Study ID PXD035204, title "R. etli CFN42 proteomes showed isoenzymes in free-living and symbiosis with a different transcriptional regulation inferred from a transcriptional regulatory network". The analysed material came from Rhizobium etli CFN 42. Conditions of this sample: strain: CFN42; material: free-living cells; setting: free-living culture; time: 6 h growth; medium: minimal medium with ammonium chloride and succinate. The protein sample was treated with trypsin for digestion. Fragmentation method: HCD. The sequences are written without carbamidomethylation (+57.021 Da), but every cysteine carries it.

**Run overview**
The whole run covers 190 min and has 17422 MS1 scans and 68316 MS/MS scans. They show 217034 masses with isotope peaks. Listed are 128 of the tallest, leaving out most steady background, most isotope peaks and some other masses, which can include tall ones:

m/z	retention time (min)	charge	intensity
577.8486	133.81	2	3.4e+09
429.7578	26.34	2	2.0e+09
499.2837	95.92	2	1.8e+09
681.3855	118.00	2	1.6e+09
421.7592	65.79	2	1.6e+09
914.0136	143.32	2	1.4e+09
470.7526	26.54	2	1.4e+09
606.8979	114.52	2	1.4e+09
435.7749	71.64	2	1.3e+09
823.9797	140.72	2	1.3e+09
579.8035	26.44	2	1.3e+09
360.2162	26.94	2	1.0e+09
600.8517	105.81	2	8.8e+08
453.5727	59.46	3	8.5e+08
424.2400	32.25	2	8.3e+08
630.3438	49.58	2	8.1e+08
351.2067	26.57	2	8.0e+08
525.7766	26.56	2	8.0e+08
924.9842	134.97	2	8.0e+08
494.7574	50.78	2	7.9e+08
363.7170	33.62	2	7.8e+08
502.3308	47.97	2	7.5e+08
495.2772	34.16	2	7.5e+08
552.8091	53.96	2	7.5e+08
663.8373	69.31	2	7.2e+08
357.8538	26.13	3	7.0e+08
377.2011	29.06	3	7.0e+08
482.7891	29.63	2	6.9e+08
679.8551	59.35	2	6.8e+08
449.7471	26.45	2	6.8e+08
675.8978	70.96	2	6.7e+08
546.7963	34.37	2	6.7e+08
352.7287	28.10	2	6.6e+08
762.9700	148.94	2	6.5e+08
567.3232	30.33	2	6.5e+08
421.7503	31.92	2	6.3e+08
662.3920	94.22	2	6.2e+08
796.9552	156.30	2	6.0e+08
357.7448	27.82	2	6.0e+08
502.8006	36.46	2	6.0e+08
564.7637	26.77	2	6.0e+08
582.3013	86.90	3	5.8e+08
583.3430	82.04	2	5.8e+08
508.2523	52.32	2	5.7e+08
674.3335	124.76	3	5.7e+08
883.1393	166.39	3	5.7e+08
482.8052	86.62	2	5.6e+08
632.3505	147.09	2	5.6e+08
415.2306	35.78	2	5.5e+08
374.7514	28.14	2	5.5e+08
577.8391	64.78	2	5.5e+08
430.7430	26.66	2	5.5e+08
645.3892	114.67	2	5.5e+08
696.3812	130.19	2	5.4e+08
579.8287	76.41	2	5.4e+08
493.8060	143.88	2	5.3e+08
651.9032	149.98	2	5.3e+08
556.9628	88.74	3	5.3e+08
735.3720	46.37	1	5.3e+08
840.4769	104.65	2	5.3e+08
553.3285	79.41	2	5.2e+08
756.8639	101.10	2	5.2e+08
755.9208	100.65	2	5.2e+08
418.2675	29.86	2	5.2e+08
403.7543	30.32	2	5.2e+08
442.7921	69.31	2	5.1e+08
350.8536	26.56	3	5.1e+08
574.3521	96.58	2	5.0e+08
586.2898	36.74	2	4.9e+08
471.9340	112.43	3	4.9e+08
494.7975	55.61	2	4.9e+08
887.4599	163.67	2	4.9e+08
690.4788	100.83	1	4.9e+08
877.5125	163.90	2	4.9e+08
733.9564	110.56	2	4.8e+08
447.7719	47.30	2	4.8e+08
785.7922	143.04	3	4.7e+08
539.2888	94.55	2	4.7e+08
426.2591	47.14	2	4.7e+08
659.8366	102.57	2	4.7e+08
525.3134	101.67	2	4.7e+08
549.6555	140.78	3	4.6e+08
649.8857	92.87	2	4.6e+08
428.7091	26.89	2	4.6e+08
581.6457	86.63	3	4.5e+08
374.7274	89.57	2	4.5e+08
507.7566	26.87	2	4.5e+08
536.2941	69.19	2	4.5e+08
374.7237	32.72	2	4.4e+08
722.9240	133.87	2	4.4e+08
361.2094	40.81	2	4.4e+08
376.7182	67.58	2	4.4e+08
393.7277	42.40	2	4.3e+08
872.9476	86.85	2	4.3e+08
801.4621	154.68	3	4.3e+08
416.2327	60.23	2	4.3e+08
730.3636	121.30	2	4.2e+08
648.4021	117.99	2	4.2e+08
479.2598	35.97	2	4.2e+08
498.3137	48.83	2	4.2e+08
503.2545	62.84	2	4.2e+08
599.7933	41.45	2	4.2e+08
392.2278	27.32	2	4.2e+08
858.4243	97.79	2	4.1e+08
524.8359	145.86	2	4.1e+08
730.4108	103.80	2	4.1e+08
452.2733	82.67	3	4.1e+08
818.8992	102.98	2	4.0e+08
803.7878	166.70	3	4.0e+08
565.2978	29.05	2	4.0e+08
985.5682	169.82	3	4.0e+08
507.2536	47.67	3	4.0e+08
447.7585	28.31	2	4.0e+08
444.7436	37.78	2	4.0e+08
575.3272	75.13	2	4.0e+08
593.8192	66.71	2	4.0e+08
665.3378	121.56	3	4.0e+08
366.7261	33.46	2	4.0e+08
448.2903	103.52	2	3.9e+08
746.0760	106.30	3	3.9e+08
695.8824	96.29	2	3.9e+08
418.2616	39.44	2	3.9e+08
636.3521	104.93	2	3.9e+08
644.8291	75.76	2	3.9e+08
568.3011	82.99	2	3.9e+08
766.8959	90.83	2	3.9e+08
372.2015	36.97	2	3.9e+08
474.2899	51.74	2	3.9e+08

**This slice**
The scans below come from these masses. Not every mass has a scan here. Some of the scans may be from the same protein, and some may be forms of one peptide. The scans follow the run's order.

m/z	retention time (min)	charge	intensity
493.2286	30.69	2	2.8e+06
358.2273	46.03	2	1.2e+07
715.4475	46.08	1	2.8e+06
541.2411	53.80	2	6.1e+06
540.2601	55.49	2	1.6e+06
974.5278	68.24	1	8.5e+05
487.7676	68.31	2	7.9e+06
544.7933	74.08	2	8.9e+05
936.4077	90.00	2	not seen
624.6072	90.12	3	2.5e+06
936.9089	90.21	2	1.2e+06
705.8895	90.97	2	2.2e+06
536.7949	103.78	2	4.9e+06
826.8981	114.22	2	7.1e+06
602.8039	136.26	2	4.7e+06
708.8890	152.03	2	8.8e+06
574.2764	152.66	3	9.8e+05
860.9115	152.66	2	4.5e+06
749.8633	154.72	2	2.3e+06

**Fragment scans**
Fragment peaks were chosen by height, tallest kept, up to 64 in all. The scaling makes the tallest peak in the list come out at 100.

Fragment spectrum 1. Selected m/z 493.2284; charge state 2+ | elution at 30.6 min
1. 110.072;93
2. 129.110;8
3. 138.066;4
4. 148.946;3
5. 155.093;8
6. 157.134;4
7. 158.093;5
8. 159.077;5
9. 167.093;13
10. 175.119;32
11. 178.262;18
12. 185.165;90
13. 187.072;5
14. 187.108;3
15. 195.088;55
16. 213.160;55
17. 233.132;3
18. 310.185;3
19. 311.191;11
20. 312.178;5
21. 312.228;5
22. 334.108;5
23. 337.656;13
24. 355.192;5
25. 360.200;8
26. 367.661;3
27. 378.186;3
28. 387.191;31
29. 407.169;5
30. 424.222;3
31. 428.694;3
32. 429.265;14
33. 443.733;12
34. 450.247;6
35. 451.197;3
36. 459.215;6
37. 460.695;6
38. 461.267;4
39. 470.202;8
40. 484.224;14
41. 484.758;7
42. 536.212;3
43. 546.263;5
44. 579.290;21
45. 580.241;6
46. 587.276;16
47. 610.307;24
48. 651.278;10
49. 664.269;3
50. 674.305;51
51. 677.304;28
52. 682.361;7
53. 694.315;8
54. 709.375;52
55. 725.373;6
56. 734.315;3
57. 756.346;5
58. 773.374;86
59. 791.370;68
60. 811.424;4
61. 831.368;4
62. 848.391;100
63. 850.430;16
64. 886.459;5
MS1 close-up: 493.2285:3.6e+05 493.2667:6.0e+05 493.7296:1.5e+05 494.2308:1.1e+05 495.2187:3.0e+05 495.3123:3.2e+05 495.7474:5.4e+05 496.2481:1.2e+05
Plausible peptides:
1. HGPDEQFR (very high, 99%)
Source protein: Hypothetical conserved protein (RHE_CH02625, Q2K6Y9)
Peak identities: 110.07 [imm(H)], 158.09 [y1-NH3], 167.09 [a2], 175.12 [y1], 195.09 [b2], 407.17 [b4], 450.25 [y3], 484.22 [p-H2O(2+)], 536.21 [b5], 579.29 [y4], 664.27 [b6], 694.32 [y5], 791.37 [y6], 831.37 [y7-NH3], 848.39 [y7]

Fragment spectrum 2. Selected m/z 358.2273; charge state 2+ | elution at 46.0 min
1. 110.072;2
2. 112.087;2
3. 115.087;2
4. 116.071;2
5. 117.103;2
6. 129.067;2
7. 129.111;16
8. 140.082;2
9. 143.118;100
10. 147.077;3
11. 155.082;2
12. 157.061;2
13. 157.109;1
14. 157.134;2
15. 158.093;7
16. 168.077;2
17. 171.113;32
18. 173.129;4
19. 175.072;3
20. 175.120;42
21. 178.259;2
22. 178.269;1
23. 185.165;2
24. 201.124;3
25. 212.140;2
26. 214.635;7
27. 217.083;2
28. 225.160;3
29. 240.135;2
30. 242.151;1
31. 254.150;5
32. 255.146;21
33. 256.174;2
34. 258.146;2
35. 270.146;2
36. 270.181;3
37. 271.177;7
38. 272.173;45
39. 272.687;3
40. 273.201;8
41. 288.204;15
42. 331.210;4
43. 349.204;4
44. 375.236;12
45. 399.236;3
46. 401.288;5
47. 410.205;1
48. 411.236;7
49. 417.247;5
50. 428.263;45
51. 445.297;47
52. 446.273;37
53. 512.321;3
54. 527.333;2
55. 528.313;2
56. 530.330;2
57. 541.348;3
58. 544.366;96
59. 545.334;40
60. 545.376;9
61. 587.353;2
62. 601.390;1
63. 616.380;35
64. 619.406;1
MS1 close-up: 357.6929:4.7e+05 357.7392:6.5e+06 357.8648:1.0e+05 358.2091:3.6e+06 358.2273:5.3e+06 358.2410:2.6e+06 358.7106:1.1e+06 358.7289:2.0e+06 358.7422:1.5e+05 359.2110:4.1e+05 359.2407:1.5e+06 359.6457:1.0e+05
Plausible peptides:
1. VAVASIR (very high, 99%)
Source protein: ABC transporter protein (RHE_CH02347, Q2K7Q9)
Peak identities: 112.09 [imm(R-NH3)], 143.12 [a2], 157.11 [y1-H2O], 158.09 [y1-NH3], 171.11 [b2], 173.13 [SI-CO internal], 175.12 [y1], 201.12 [SI internal], 214.64 [y4-H2O(2+)], 240.14 [VAS-H2O internal], 242.15 [AVA internal], 258.15 [VAS internal], 270.18 [b3], 271.18 [y2-NH3], 288.20 [y2], 375.24 [y3], 428.26 [y4-H2O], 446.27 [y4], 527.33 [y5-H2O], 528.31 [y5-NH3], 616.38 [y6]

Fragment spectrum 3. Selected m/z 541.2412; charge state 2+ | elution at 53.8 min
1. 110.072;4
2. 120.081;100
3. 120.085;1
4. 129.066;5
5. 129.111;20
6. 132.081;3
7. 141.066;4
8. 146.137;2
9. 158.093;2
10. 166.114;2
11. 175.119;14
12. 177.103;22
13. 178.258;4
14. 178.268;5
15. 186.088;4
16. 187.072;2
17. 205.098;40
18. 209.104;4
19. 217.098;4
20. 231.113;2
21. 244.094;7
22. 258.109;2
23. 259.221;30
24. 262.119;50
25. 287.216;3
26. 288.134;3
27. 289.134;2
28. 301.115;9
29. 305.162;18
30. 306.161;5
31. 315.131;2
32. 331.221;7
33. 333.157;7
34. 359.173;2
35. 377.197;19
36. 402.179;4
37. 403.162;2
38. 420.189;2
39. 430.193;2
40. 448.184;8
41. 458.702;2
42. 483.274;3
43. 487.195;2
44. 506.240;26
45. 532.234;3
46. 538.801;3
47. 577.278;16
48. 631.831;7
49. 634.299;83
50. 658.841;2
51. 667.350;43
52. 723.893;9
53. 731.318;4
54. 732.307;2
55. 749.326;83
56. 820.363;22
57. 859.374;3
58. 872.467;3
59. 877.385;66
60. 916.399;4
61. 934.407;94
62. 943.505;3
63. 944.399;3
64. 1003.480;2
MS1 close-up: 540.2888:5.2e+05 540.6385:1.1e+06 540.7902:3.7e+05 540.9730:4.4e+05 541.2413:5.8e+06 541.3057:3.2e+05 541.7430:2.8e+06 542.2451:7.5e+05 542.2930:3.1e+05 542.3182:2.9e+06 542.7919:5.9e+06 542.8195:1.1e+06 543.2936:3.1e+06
Plausible peptides:
1. FGGADGAEAMR (very high, 99%)
Source protein: Serine--tRNA ligase protein (RHE_CH04045, Q2K2Z7)
Peak identities: 120.08 [imm(F)], 129.07 [GA internal], 158.09 [y1-NH3], 175.12 [y1], 177.10 [a2], 186.09 [GGA internal], 187.07 [AD internal], 205.10 [b2], 244.09 [GAD internal], 258.11 [GAE internal], 262.12 [b3], 289.13 [y2-NH3], 301.12 [GGAD internal], 305.16 [a4], 306.16 [y2], 315.13 [ADGA internal], 333.16 [b4], 377.20 [y3], 403.16 [AEAM internal], 420.19 [a5], 430.19 [y9-H2O(2+)], 448.18 [b5], 458.70 [y10-H2O(2+)], 487.20 [b6-H2O], 506.24 [y4], 532.23 [p-H2O(2+)], 577.28 [y5], 634.30 [y6], 731.32 [y7-H2O], 732.31 [y7-NH3], 749.33 [y7], 820.36 [y8], 859.37 [y9-H2O], 877.39 [y9], 916.40 [y10-H2O], 934.41 [y10]

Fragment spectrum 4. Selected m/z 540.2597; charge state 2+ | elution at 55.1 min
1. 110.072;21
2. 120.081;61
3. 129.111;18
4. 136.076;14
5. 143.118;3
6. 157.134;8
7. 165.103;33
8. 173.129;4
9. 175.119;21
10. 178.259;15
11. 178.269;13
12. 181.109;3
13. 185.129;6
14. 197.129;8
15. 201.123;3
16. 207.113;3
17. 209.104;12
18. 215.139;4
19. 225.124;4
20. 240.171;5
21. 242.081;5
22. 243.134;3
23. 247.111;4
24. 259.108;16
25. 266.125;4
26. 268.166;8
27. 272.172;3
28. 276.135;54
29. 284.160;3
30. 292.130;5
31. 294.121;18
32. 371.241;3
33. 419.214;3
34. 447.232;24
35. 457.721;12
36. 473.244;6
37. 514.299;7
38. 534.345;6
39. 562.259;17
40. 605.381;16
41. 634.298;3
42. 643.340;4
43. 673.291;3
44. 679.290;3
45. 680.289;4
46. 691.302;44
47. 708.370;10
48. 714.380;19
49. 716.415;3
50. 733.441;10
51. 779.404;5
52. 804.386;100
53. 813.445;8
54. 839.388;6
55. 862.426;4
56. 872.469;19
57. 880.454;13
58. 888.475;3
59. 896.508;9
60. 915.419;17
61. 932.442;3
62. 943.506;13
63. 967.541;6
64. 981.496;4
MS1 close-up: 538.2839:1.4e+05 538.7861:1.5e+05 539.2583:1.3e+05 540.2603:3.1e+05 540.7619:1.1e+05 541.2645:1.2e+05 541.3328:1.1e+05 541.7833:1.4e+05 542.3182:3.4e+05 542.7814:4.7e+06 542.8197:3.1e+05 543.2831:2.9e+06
Plausible peptides:
1. FQIEDGNTR (very high, 99%)
Source protein: Hypothetical conserved protein (RHE_CH02625, Q2K6Y9)
Peak identities: 120.08 [imm(F)], 175.12 [y1], 215.14 [IE-CO internal], 225.12 [IE-H2O internal], 243.13 [IE internal], 259.11 [b2-NH3], 276.14 [b2], 447.23 [y4], 457.72 [y8-H2O(2+)], 562.26 [y5], 673.29 [b6-NH3], 691.30 [y6], 804.39 [y7], 915.42 [y8-NH3], 932.44 [y8]

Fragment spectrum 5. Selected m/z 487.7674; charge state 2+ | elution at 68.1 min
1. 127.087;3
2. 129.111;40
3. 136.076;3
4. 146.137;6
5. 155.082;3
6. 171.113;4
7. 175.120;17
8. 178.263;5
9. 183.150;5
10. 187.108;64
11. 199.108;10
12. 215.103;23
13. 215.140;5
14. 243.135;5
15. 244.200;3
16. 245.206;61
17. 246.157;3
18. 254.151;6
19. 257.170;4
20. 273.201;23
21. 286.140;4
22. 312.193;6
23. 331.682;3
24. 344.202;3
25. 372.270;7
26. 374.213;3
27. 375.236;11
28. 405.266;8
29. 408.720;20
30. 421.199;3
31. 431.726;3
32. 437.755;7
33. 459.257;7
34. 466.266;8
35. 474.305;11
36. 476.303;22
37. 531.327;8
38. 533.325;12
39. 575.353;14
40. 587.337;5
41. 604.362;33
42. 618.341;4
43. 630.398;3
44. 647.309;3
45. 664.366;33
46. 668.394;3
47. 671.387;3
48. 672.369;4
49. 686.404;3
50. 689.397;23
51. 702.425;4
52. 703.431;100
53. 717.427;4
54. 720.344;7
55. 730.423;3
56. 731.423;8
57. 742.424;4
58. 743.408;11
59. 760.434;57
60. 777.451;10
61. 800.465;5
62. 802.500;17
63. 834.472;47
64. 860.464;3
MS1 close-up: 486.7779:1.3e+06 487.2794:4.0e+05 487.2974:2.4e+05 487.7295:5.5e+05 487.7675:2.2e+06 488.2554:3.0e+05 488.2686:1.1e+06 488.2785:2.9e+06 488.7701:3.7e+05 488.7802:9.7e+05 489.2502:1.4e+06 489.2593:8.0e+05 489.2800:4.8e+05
Plausible peptides:
1. DVANTVSLR (very high, 99%)
Source protein: ABC transporter protein (RHE_CH02347, Q2K7Q9)
Peak identities: 175.12 [y1], 187.11 [a2], 215.10 [b2], 286.14 [b3], 375.24 [y3], 474.31 [y4], 575.35 [y5], 671.39 [y6-H2O], 672.37 [y6-NH3], 689.40 [y6], 742.42 [y7-H2O], 743.41 [y7-NH3], 760.43 [y7]

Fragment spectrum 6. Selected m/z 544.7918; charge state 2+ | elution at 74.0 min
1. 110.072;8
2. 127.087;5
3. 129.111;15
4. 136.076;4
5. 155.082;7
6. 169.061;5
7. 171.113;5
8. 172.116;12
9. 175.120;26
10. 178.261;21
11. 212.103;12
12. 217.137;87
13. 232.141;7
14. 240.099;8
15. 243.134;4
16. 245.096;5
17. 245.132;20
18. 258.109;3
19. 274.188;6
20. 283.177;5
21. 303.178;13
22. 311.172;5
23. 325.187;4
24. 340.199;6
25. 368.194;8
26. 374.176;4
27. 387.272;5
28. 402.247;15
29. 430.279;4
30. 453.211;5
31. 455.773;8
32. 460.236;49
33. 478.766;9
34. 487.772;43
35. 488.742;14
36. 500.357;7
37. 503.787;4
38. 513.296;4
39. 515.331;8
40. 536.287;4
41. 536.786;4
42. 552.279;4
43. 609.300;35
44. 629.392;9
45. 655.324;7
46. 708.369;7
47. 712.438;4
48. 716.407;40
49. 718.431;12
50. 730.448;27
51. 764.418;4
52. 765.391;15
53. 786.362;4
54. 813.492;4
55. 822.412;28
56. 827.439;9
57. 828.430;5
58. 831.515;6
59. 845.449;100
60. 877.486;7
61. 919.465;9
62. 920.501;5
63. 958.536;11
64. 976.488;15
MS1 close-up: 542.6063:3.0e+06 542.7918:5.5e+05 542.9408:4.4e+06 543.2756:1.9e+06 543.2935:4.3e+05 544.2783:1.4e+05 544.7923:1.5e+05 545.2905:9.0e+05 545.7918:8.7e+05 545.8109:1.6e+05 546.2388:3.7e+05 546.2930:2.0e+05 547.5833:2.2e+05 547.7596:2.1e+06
Plausible peptides:
1. GGPM(ox)TELIVR (very high, 99%)
Source protein: ABC transporter protein (RHE_CH02347, Q2K7Q9)
Peak identities: 175.12 [y1], 212.10 [b3], 274.19 [y2], 387.27 [y3], 455.77 [y8-CH4SO(2+)], 478.77 [y8-H2O(2+)], 487.77 [y8(2+)], 500.36 [y4], 712.44 [y6-H2O], 730.45 [y6], 877.49 [y7]
Apparently also in the isolation window: IGPGGVGVYDR (2+, m/z 545.29): 171.11 [b2], 325.19 [b4], 453.21 [y3], 552.28 [y4], 609.30 [y5], 708.37 [y6], 765.39 [y7], 822.41 [y8], 919.47 [y9], 976.49 [y10]

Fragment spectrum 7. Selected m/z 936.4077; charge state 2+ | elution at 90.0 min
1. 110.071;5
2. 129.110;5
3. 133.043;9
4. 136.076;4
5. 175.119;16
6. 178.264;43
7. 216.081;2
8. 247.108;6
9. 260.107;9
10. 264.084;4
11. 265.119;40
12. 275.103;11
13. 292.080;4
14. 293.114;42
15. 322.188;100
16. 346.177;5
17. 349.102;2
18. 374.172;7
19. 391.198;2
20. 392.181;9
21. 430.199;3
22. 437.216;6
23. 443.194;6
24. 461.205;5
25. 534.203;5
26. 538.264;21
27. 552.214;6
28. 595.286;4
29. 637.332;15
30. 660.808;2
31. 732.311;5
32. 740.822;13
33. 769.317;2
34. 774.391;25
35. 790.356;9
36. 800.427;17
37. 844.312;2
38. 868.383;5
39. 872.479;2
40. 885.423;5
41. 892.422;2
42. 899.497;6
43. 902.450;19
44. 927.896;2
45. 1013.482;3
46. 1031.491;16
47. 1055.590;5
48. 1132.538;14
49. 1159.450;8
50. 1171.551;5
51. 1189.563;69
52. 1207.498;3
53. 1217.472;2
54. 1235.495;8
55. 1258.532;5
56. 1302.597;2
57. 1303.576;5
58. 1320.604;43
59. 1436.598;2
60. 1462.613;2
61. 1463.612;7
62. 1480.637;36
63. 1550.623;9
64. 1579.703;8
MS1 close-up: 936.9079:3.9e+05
Plausible peptides:
1. EYVCMGTEQHVTDFR (very high, 99%)
Source protein: Serine--tRNA ligase protein (RHE_CH04045, Q2K2Z7)
Peak identities: 110.07 [imm(H)], 133.04 [imm(C(cam))], 136.08 [imm(Y)], 175.12 [y1], 260.11 [VC internal], 264.08 [CM-CO internal], 265.12 [a2], 275.10 [b2-H2O], 292.08 [CM internal], 293.11 [b2], 322.19 [y2], 349.10 [CMG internal], 374.17 [b3-H2O], 392.18 [b3], 437.22 [y3], 534.20 [b4-H2O], 538.26 [y4], 552.21 [b4], 595.29 [y10(2+)], 637.33 [y5], 660.81 [y11(2+)], 732.31 [y12-NH3(2+)], 740.82 [y12(2+)], 774.39 [y6], 790.36 [y13(2+)], 885.42 [y7-NH3], 902.45 [y7], 927.90 [p-NH3(2+)], 1013.48 [y8-H2O], 1031.49 [y8], 1132.54 [y9], 1171.55 [y10-H2O], 1189.56 [y10], 1207.50 [a10], 1217.47 [b10-H2O], 1235.50 [b10], 1302.60 [y11-H2O], 1303.58 [y11-NH3], 1320.60 [y11], 1462.61 [y12-H2O], 1463.61 [y12-NH3], 1480.64 [y12], 1550.62 [b13], 1579.70 [y13]

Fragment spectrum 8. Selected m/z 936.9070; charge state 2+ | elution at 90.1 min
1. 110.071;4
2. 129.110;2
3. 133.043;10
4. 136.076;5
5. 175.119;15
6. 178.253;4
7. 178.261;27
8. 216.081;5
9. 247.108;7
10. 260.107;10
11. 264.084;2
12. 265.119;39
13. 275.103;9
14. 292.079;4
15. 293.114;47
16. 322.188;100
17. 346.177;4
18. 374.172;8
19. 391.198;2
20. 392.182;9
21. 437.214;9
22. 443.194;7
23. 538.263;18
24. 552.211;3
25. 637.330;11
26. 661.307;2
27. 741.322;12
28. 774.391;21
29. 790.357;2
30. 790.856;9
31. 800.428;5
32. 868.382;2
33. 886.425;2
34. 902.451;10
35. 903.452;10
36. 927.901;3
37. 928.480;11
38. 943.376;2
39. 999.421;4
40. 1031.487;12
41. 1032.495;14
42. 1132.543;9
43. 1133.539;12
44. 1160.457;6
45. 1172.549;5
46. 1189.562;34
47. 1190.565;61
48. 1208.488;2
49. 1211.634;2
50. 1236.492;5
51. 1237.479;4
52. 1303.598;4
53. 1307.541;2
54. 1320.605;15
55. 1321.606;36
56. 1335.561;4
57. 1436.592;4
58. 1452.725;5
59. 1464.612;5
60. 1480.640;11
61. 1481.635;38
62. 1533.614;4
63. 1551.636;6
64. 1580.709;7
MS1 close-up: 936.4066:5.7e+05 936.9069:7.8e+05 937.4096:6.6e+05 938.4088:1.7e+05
Plausible peptides:
1. EYVCMGTEQHVTDFR at M+1 (moderate, 75%)
2. EYVCMGTEEHVTDFR (very low, 25%)
Source protein: Serine--tRNA ligase protein (RHE_CH04045, Q2K2Z7), if the peptide is right
Peak identities (first sequence): 110.07 [imm(H)], 133.04 [imm(C(cam))], 136.08 [imm(Y)], 175.12 [y1], 260.11 [VC internal], 264.08 [CM-CO internal], 265.12 [a2], 275.10 [b2-H2O], 292.08 [CM internal], 293.11 [b2], 322.19 [y2], 374.17 [b3-H2O], 392.18 [b3], 437.21 [y3], 538.26 [y4], 552.21 [b4], 637.33 [y5], 774.39 [y6], 790.36 [y13(2+)], 790.86 [y13(2+) isotope], 902.45 [y7], 903.45 [y7 isotope], 927.90 [p-NH3(2+)], 1031.49 [y8], 1032.50 [y8 isotope], 1132.54 [y9], 1133.54 [y9 isotope], 1172.55 [y10-NH3], 1189.56 [y10], 1190.57 [y10 isotope], 1320.61 [y11], 1321.61 [y11 isotope], 1480.64 [y12], 1481.64 [y12 isotope], 1533.61 [b13-NH3]

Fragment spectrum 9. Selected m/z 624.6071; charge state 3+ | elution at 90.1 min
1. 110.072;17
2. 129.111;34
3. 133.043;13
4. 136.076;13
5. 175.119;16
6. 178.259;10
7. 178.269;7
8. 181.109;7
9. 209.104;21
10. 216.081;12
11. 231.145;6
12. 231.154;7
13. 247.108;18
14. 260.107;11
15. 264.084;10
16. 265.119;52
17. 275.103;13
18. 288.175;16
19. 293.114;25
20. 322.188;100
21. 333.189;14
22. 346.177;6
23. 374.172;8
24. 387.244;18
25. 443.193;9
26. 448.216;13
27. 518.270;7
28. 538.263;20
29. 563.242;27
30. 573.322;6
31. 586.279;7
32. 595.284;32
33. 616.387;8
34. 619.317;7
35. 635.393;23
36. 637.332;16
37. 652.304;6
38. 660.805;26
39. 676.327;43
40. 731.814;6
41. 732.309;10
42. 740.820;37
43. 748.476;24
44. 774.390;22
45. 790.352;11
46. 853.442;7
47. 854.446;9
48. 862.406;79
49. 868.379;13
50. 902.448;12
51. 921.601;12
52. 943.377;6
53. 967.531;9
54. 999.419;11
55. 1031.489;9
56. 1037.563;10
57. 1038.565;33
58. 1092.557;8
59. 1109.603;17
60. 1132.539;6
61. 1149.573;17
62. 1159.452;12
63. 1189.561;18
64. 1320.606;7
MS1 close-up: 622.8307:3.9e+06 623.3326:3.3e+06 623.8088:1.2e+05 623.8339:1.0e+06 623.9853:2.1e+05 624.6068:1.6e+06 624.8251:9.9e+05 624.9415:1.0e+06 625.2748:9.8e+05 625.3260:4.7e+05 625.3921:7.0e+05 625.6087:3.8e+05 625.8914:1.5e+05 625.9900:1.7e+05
Same neutral mass as scan 7, in a different charge state and at about the same time. Shared peaks include scan 7's y8, y9, y10, y10(2+), y11, y11(2+), y12(2+) and y13(2+).
Plausible peptides:
1. EYVCMGTEQHVTDFR (very high, 99%)
Source protein: Serine--tRNA ligase protein (RHE_CH04045, Q2K2Z7)
Peak identities: 110.07 [imm(H)], 133.04 [imm(C(cam))], 136.08 [imm(Y)], 175.12 [y1], 260.11 [VC internal], 265.12 [a2], 275.10 [b2-H2O], 293.11 [b2], 322.19 [y2], 374.17 [b3-H2O], 538.26 [y4], 586.28 [y10-H2O(2+)], 595.28 [y10(2+)], 619.32 [y5-H2O], 637.33 [y5], 660.81 [y11(2+)], 731.81 [y12-H2O(2+)], 732.31 [y12-NH3(2+)], 740.82 [y12(2+)], 774.39 [y6], 790.35 [y13(2+)], 902.45 [y7], 1031.49 [y8], 1132.54 [y9], 1189.56 [y10], 1320.61 [y11]

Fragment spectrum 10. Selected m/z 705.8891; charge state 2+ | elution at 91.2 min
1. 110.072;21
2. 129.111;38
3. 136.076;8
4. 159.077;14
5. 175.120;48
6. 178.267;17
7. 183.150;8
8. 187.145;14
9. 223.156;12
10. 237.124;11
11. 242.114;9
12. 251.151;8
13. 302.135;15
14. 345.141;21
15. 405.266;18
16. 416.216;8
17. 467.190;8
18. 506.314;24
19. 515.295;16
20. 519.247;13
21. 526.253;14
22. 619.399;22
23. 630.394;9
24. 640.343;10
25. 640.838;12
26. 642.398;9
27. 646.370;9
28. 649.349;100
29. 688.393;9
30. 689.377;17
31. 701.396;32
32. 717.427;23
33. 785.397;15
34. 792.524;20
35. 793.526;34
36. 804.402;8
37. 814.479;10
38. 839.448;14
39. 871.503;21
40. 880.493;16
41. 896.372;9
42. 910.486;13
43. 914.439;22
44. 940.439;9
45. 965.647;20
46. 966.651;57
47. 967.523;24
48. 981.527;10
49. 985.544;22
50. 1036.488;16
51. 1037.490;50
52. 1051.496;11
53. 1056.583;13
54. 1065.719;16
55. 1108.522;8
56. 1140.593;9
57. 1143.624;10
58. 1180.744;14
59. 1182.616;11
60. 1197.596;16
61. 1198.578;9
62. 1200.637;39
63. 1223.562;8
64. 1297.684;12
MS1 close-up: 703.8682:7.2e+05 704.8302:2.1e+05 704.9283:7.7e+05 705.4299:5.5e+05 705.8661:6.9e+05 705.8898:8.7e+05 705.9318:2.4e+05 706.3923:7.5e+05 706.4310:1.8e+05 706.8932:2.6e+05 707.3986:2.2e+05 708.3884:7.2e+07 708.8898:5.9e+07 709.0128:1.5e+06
Plausible peptides:
1. IPGSANGLSVGSPVR (very high, 99%)
Source protein: ABC transporter protein (RHE_CH02347, Q2K7Q9)
Peak identities: 175.12 [y1], 183.15 [a2], 242.11 [PGS internal], 515.30 [y5], 640.34 [y14-H2O(2+)], 640.84 [y14-NH3(2+)], 649.35 [y14(2+)], 701.40 [y7], 814.48 [y8], 871.50 [y9], 985.54 [y10], 1056.58 [y11], 1143.62 [y12], 1182.62 [y13-H2O], 1200.64 [y13], 1297.68 [y14]

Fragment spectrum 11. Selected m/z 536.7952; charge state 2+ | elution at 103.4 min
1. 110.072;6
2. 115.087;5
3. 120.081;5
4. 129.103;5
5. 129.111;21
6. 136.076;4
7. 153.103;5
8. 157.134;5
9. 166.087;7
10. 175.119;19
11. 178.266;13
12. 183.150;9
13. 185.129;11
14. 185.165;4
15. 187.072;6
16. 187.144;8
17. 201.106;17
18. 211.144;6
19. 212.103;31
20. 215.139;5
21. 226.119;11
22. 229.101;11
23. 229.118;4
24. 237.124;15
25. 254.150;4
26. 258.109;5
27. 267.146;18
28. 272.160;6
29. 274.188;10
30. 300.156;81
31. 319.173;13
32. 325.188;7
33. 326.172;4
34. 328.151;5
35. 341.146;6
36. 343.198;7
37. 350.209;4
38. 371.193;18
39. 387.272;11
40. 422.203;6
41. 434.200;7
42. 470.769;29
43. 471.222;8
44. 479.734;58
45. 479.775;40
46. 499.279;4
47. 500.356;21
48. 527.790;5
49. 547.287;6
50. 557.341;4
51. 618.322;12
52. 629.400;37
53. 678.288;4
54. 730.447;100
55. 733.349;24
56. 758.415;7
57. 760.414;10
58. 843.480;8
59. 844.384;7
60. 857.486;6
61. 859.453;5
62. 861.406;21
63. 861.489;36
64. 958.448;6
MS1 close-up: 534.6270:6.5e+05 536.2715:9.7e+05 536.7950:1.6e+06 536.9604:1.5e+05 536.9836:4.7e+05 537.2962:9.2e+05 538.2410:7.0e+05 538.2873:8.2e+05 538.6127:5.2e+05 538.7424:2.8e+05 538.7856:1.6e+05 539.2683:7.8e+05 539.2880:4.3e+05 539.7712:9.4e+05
Relative to scan 6, this peptide measures about 15.99 Da lighter. Recurring here: that scan's b3, y1, y2, y3, y4 and y6. Shifted by that mass, divided by the ion's charge: scan 6's y7 to 861.49, y8(2+) to 479.78.
Plausible peptides:
1. GGPMTELIVR (very high, 99%)
Source protein: ABC transporter protein (RHE_CH02347, Q2K7Q9)
Peak identities: 175.12 [y1], 212.10 [b3], 274.19 [y2], 387.27 [y3], 470.77 [y8-H2O(2+)], 479.78 [y8(2+)], 499.28 [y9-H2O(2+)], 500.36 [y4], 527.79 [p-H2O(2+)], 629.40 [y5], 730.45 [y6], 843.48 [y7-H2O], 861.49 [y7]

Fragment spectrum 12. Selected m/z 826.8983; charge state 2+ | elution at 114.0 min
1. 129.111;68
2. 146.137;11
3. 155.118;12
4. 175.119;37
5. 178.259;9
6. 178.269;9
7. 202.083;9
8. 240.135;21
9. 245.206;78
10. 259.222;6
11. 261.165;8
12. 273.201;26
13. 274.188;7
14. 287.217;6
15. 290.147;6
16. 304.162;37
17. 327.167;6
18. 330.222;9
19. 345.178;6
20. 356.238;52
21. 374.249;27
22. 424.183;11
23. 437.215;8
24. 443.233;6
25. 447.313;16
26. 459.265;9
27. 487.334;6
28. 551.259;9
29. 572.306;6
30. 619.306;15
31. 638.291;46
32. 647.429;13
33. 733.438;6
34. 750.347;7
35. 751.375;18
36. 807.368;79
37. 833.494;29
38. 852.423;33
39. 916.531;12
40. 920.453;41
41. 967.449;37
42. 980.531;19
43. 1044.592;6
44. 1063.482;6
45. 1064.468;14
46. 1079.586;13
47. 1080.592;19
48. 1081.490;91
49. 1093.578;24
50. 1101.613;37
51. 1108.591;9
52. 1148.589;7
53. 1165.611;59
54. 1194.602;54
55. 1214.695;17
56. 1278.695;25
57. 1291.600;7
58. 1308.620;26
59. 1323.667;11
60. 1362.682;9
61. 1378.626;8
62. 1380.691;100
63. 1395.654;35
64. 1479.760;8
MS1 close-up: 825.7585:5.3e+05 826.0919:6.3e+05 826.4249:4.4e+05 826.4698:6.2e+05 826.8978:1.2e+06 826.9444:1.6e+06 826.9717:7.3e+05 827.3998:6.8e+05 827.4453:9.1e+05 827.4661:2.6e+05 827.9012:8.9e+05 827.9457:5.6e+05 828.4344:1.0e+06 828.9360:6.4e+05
Plausible peptides:
1. GTVSNLNDTISNFDR (very high, 99%)
Source protein: ABC transporter protein (RHE_CH02347, Q2K7Q9)
Peak identities: 175.12 [y1], 240.14 [b3-H2O], 290.15 [y2], 327.17 [b4-H2O], 345.18 [b4], 437.22 [y3], 551.26 [y4], 572.31 [b6], 638.29 [y5], 751.38 [y6], 852.42 [y7], 967.45 [y8], 1063.48 [y9-H2O], 1064.47 [y9-NH3], 1081.49 [y9], 1291.60 [y11-NH3], 1308.62 [y11], 1378.63 [y12-NH3], 1395.65 [y12]

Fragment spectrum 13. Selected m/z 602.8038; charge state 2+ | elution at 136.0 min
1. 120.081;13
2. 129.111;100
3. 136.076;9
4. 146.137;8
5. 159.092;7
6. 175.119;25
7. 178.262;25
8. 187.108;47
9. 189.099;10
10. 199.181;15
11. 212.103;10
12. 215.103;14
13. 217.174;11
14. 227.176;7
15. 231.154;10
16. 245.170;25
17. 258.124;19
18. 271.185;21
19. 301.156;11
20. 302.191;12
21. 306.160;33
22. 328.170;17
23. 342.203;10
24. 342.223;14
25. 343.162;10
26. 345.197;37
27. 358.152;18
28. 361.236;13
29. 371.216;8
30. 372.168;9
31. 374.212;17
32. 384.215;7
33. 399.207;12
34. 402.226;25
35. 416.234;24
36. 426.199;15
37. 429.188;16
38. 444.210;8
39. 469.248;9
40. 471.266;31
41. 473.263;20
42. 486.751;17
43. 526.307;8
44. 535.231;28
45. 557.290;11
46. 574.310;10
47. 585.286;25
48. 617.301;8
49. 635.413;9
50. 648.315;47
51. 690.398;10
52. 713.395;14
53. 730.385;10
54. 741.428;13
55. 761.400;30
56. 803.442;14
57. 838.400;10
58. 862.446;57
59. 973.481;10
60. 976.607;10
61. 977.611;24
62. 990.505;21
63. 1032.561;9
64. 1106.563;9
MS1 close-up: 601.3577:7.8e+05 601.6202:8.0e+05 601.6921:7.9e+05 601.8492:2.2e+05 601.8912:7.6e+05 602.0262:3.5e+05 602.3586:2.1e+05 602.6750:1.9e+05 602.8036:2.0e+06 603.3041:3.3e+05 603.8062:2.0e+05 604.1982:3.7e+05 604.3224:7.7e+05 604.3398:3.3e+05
Plausible peptides:
1. DVQTLINDMR (very high, 99%)
Source protein: ABC transporter protein (RHE_CH02347, Q2K7Q9)
Peak identities: 175.12 [y1], 187.11 [a2], 215.10 [b2], 306.16 [y2], 343.16 [b3], 426.20 [b4-H2O], 444.21 [b4], 486.75 [y8-H2O(2+)], 535.23 [y4], 557.29 [b5], 648.32 [y5], 761.40 [y6], 862.45 [y7], 973.48 [y8-NH3], 990.51 [y8]

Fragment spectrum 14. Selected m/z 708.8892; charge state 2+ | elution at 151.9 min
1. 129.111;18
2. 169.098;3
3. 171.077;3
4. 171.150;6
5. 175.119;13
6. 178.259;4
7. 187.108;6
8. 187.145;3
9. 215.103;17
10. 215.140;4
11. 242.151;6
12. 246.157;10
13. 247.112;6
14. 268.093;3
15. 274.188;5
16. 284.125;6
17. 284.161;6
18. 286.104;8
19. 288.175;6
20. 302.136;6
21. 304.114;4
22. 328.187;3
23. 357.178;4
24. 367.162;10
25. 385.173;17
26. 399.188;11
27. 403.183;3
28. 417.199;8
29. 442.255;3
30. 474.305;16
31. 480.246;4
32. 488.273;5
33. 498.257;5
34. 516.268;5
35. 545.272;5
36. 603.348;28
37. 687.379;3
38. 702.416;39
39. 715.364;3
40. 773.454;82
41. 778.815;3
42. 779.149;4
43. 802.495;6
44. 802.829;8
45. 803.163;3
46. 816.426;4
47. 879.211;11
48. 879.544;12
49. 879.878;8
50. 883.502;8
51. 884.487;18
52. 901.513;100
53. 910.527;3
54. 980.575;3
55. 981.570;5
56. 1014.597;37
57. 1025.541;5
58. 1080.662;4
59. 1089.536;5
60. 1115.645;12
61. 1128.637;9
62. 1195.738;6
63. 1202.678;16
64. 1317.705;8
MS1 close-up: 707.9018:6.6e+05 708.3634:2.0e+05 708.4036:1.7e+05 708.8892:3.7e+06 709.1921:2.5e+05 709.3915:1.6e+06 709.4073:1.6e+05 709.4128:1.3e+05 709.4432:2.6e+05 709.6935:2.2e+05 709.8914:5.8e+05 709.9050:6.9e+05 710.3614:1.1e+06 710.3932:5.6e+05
Plausible peptides:
1. VDSTLQAVESLVR (very high, 99%)
Source protein: ABC transporter protein (RHE_CH02347, Q2K7Q9)
Peak identities: 175.12 [y1], 187.11 [a2], 187.15 [TL-CO internal], 215.10 [b2], 215.14 [TL internal], 242.15 [LQ internal], 274.19 [y2], 284.13 [b3-H2O], 286.10 [DST-H2O internal], 302.14 [b3], 304.11 [DST internal], 385.17 [b4-H2O], 403.18 [b4], 417.20 [DSTL internal], 442.26 [y8-H2O(2+)], 474.31 [y4], 488.27 [a5], 498.26 [b5-H2O], 516.27 [b5], 603.35 [y5], 702.42 [y6], 715.36 [b7], 773.45 [y7], 883.50 [y8-H2O], 884.49 [y8-NH3], 901.51 [y8], 1014.60 [y9], 1115.65 [y10], 1202.68 [y11], 1317.71 [y12]

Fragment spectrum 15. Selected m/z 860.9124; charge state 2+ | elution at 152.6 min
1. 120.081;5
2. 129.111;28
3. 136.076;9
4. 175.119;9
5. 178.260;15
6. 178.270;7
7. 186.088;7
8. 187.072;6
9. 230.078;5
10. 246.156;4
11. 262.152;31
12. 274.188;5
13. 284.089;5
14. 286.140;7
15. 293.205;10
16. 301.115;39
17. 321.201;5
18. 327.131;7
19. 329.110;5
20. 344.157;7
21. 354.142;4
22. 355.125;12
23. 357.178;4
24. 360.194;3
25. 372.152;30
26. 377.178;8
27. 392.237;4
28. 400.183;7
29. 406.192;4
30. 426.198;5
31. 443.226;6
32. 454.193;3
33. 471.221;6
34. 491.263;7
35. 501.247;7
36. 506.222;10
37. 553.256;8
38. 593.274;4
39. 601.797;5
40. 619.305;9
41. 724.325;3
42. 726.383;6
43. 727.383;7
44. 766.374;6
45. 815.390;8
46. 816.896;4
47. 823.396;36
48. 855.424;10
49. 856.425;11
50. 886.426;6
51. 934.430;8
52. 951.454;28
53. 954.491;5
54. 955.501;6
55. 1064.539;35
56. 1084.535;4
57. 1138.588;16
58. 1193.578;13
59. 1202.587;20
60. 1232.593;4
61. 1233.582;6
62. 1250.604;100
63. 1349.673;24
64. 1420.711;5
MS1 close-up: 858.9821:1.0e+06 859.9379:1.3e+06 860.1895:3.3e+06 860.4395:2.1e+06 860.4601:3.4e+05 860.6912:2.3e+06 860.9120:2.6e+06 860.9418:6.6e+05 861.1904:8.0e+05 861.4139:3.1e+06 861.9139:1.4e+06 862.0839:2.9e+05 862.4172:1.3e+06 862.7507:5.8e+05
Plausible peptides:
1. ANDAVGELQGFIEDSR (very high, 99%)
Source protein: ABC transporter protein (RHE_CH02347, Q2K7Q9)
Peak identities: 120.08 [imm(F)], 175.12 [y1], 186.09 [b2], 187.07 [DA internal], 230.08 [ND internal], 262.15 [y2], 284.09 [b3-NH3], 286.14 [DAV internal], 301.12 [b3], 344.16 [a4], 354.14 [b4-H2O], 355.13 [b4-NH3], 357.18 [AVGE internal], 372.15 [b4], 377.18 [y3], 400.18 [NDAV internal], 443.23 [a5], 454.19 [b5-NH3], 471.22 [b5], 506.22 [y4], 619.31 [y5], 766.37 [y6], 823.40 [y7], 934.43 [y8-NH3], 951.45 [y8], 1064.54 [y9], 1193.58 [y10], 1232.59 [y11-H2O], 1233.58 [y11-NH3], 1250.60 [y11], 1349.67 [y12], 1420.71 [y13]

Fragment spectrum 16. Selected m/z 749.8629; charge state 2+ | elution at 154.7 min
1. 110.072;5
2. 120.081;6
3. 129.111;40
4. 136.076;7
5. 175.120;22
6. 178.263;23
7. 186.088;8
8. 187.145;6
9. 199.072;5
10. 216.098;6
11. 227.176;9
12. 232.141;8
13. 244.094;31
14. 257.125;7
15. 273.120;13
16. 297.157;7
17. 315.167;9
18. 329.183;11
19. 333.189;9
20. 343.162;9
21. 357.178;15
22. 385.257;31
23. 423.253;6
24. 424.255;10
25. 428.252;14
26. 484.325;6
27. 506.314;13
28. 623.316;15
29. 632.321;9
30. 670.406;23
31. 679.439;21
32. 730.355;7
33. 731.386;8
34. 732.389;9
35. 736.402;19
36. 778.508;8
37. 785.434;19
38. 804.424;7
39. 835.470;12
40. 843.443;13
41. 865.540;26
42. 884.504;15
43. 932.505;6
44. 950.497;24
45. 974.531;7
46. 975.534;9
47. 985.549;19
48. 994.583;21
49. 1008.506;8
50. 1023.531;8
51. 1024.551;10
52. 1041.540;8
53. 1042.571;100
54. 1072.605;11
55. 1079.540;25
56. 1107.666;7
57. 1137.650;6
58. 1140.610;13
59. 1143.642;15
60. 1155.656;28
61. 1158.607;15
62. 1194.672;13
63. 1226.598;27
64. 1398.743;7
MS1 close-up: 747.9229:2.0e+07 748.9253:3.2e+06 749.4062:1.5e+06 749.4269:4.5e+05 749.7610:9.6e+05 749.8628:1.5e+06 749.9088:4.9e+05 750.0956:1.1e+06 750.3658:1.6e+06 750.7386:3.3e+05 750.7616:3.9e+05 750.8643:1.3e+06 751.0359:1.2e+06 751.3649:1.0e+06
Plausible peptides:
1. SGQFEDVITAFER (very high, 99%)
Source protein: Serine--tRNA ligase protein (RHE_CH04045, Q2K2Z7)
Peak identities: 120.08 [imm(F)], 175.12 [y1], 273.12 [b3], 623.32 [y5], 736.40 [y6], 835.47 [y7], 950.50 [y8], 1079.54 [y9], 1226.60 [y10]

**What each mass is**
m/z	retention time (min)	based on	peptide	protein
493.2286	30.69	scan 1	HGPDEQFR	Hypothetical conserved protein (Q2K6Y9)
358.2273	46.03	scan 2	VAVASIR	ABC transporter protein (Q2K7Q9)
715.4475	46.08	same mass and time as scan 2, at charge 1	VAVASIR	ABC transporter protein (Q2K7Q9)
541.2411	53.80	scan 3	FGGADGAEAMR	Serine--tRNA ligase protein (Q2K2Z7)
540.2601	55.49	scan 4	FQIEDGNTR	Hypothetical conserved protein (Q2K6Y9)
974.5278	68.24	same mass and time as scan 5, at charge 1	DVANTVSLR	ABC transporter protein (Q2K7Q9)
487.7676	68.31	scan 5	DVANTVSLR	ABC transporter protein (Q2K7Q9)
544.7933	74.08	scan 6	GGPM(ox)TELIVR	ABC transporter protein (Q2K7Q9)
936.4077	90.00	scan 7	EYVCMGTEQHVTDFR	Serine--tRNA ligase protein (Q2K2Z7)
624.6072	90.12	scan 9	EYVCMGTEQHVTDFR	Serine--tRNA ligase protein (Q2K2Z7)
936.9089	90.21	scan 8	EYVCMGTEQHVTDFR at M+1 (uncertain)	Serine--tRNA ligase protein (Q2K2Z7), if the peptide is right
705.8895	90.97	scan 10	IPGSANGLSVGSPVR	ABC transporter protein (Q2K7Q9)
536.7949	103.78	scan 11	GGPMTELIVR	ABC transporter protein (Q2K7Q9)
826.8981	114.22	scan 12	GTVSNLNDTISNFDR	ABC transporter protein (Q2K7Q9)
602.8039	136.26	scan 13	DVQTLINDMR	ABC transporter protein (Q2K7Q9)
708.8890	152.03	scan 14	VDSTLQAVESLVR	ABC transporter protein (Q2K7Q9)
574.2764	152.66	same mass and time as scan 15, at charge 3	ANDAVGELQGFIEDSR	ABC transporter protein (Q2K7Q9)
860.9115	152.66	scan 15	ANDAVGELQGFIEDSR	ABC transporter protein (Q2K7Q9)
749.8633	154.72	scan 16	SGQFEDVITAFER	Serine--tRNA ligase protein (Q2K2Z7)

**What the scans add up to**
- Scans 1 and 4: 2 peptides of Hypothetical conserved protein (RHE_CH02625, Q2K6Y9). These scans cover residues 54-61 and 94-102 of its 131 residues.
- Scans 2, 5, 6, 10, 11, 12, 13, 14 and 15: 8 peptides of ABC transporter protein (RHE_CH02347, Q2K7Q9). These scans cover residues 34-58, 157-172, 217-229, 313-328 and 411-435 of its 456 residues.
- Scans 3, 7, 9 and 16: 3 peptides of Serine--tRNA ligase protein (RHE_CH04045, Q2K2Z7). These scans cover residues 29-41, 46-56 and 166-180 of its 302 residues. Scan 8 may belong here too.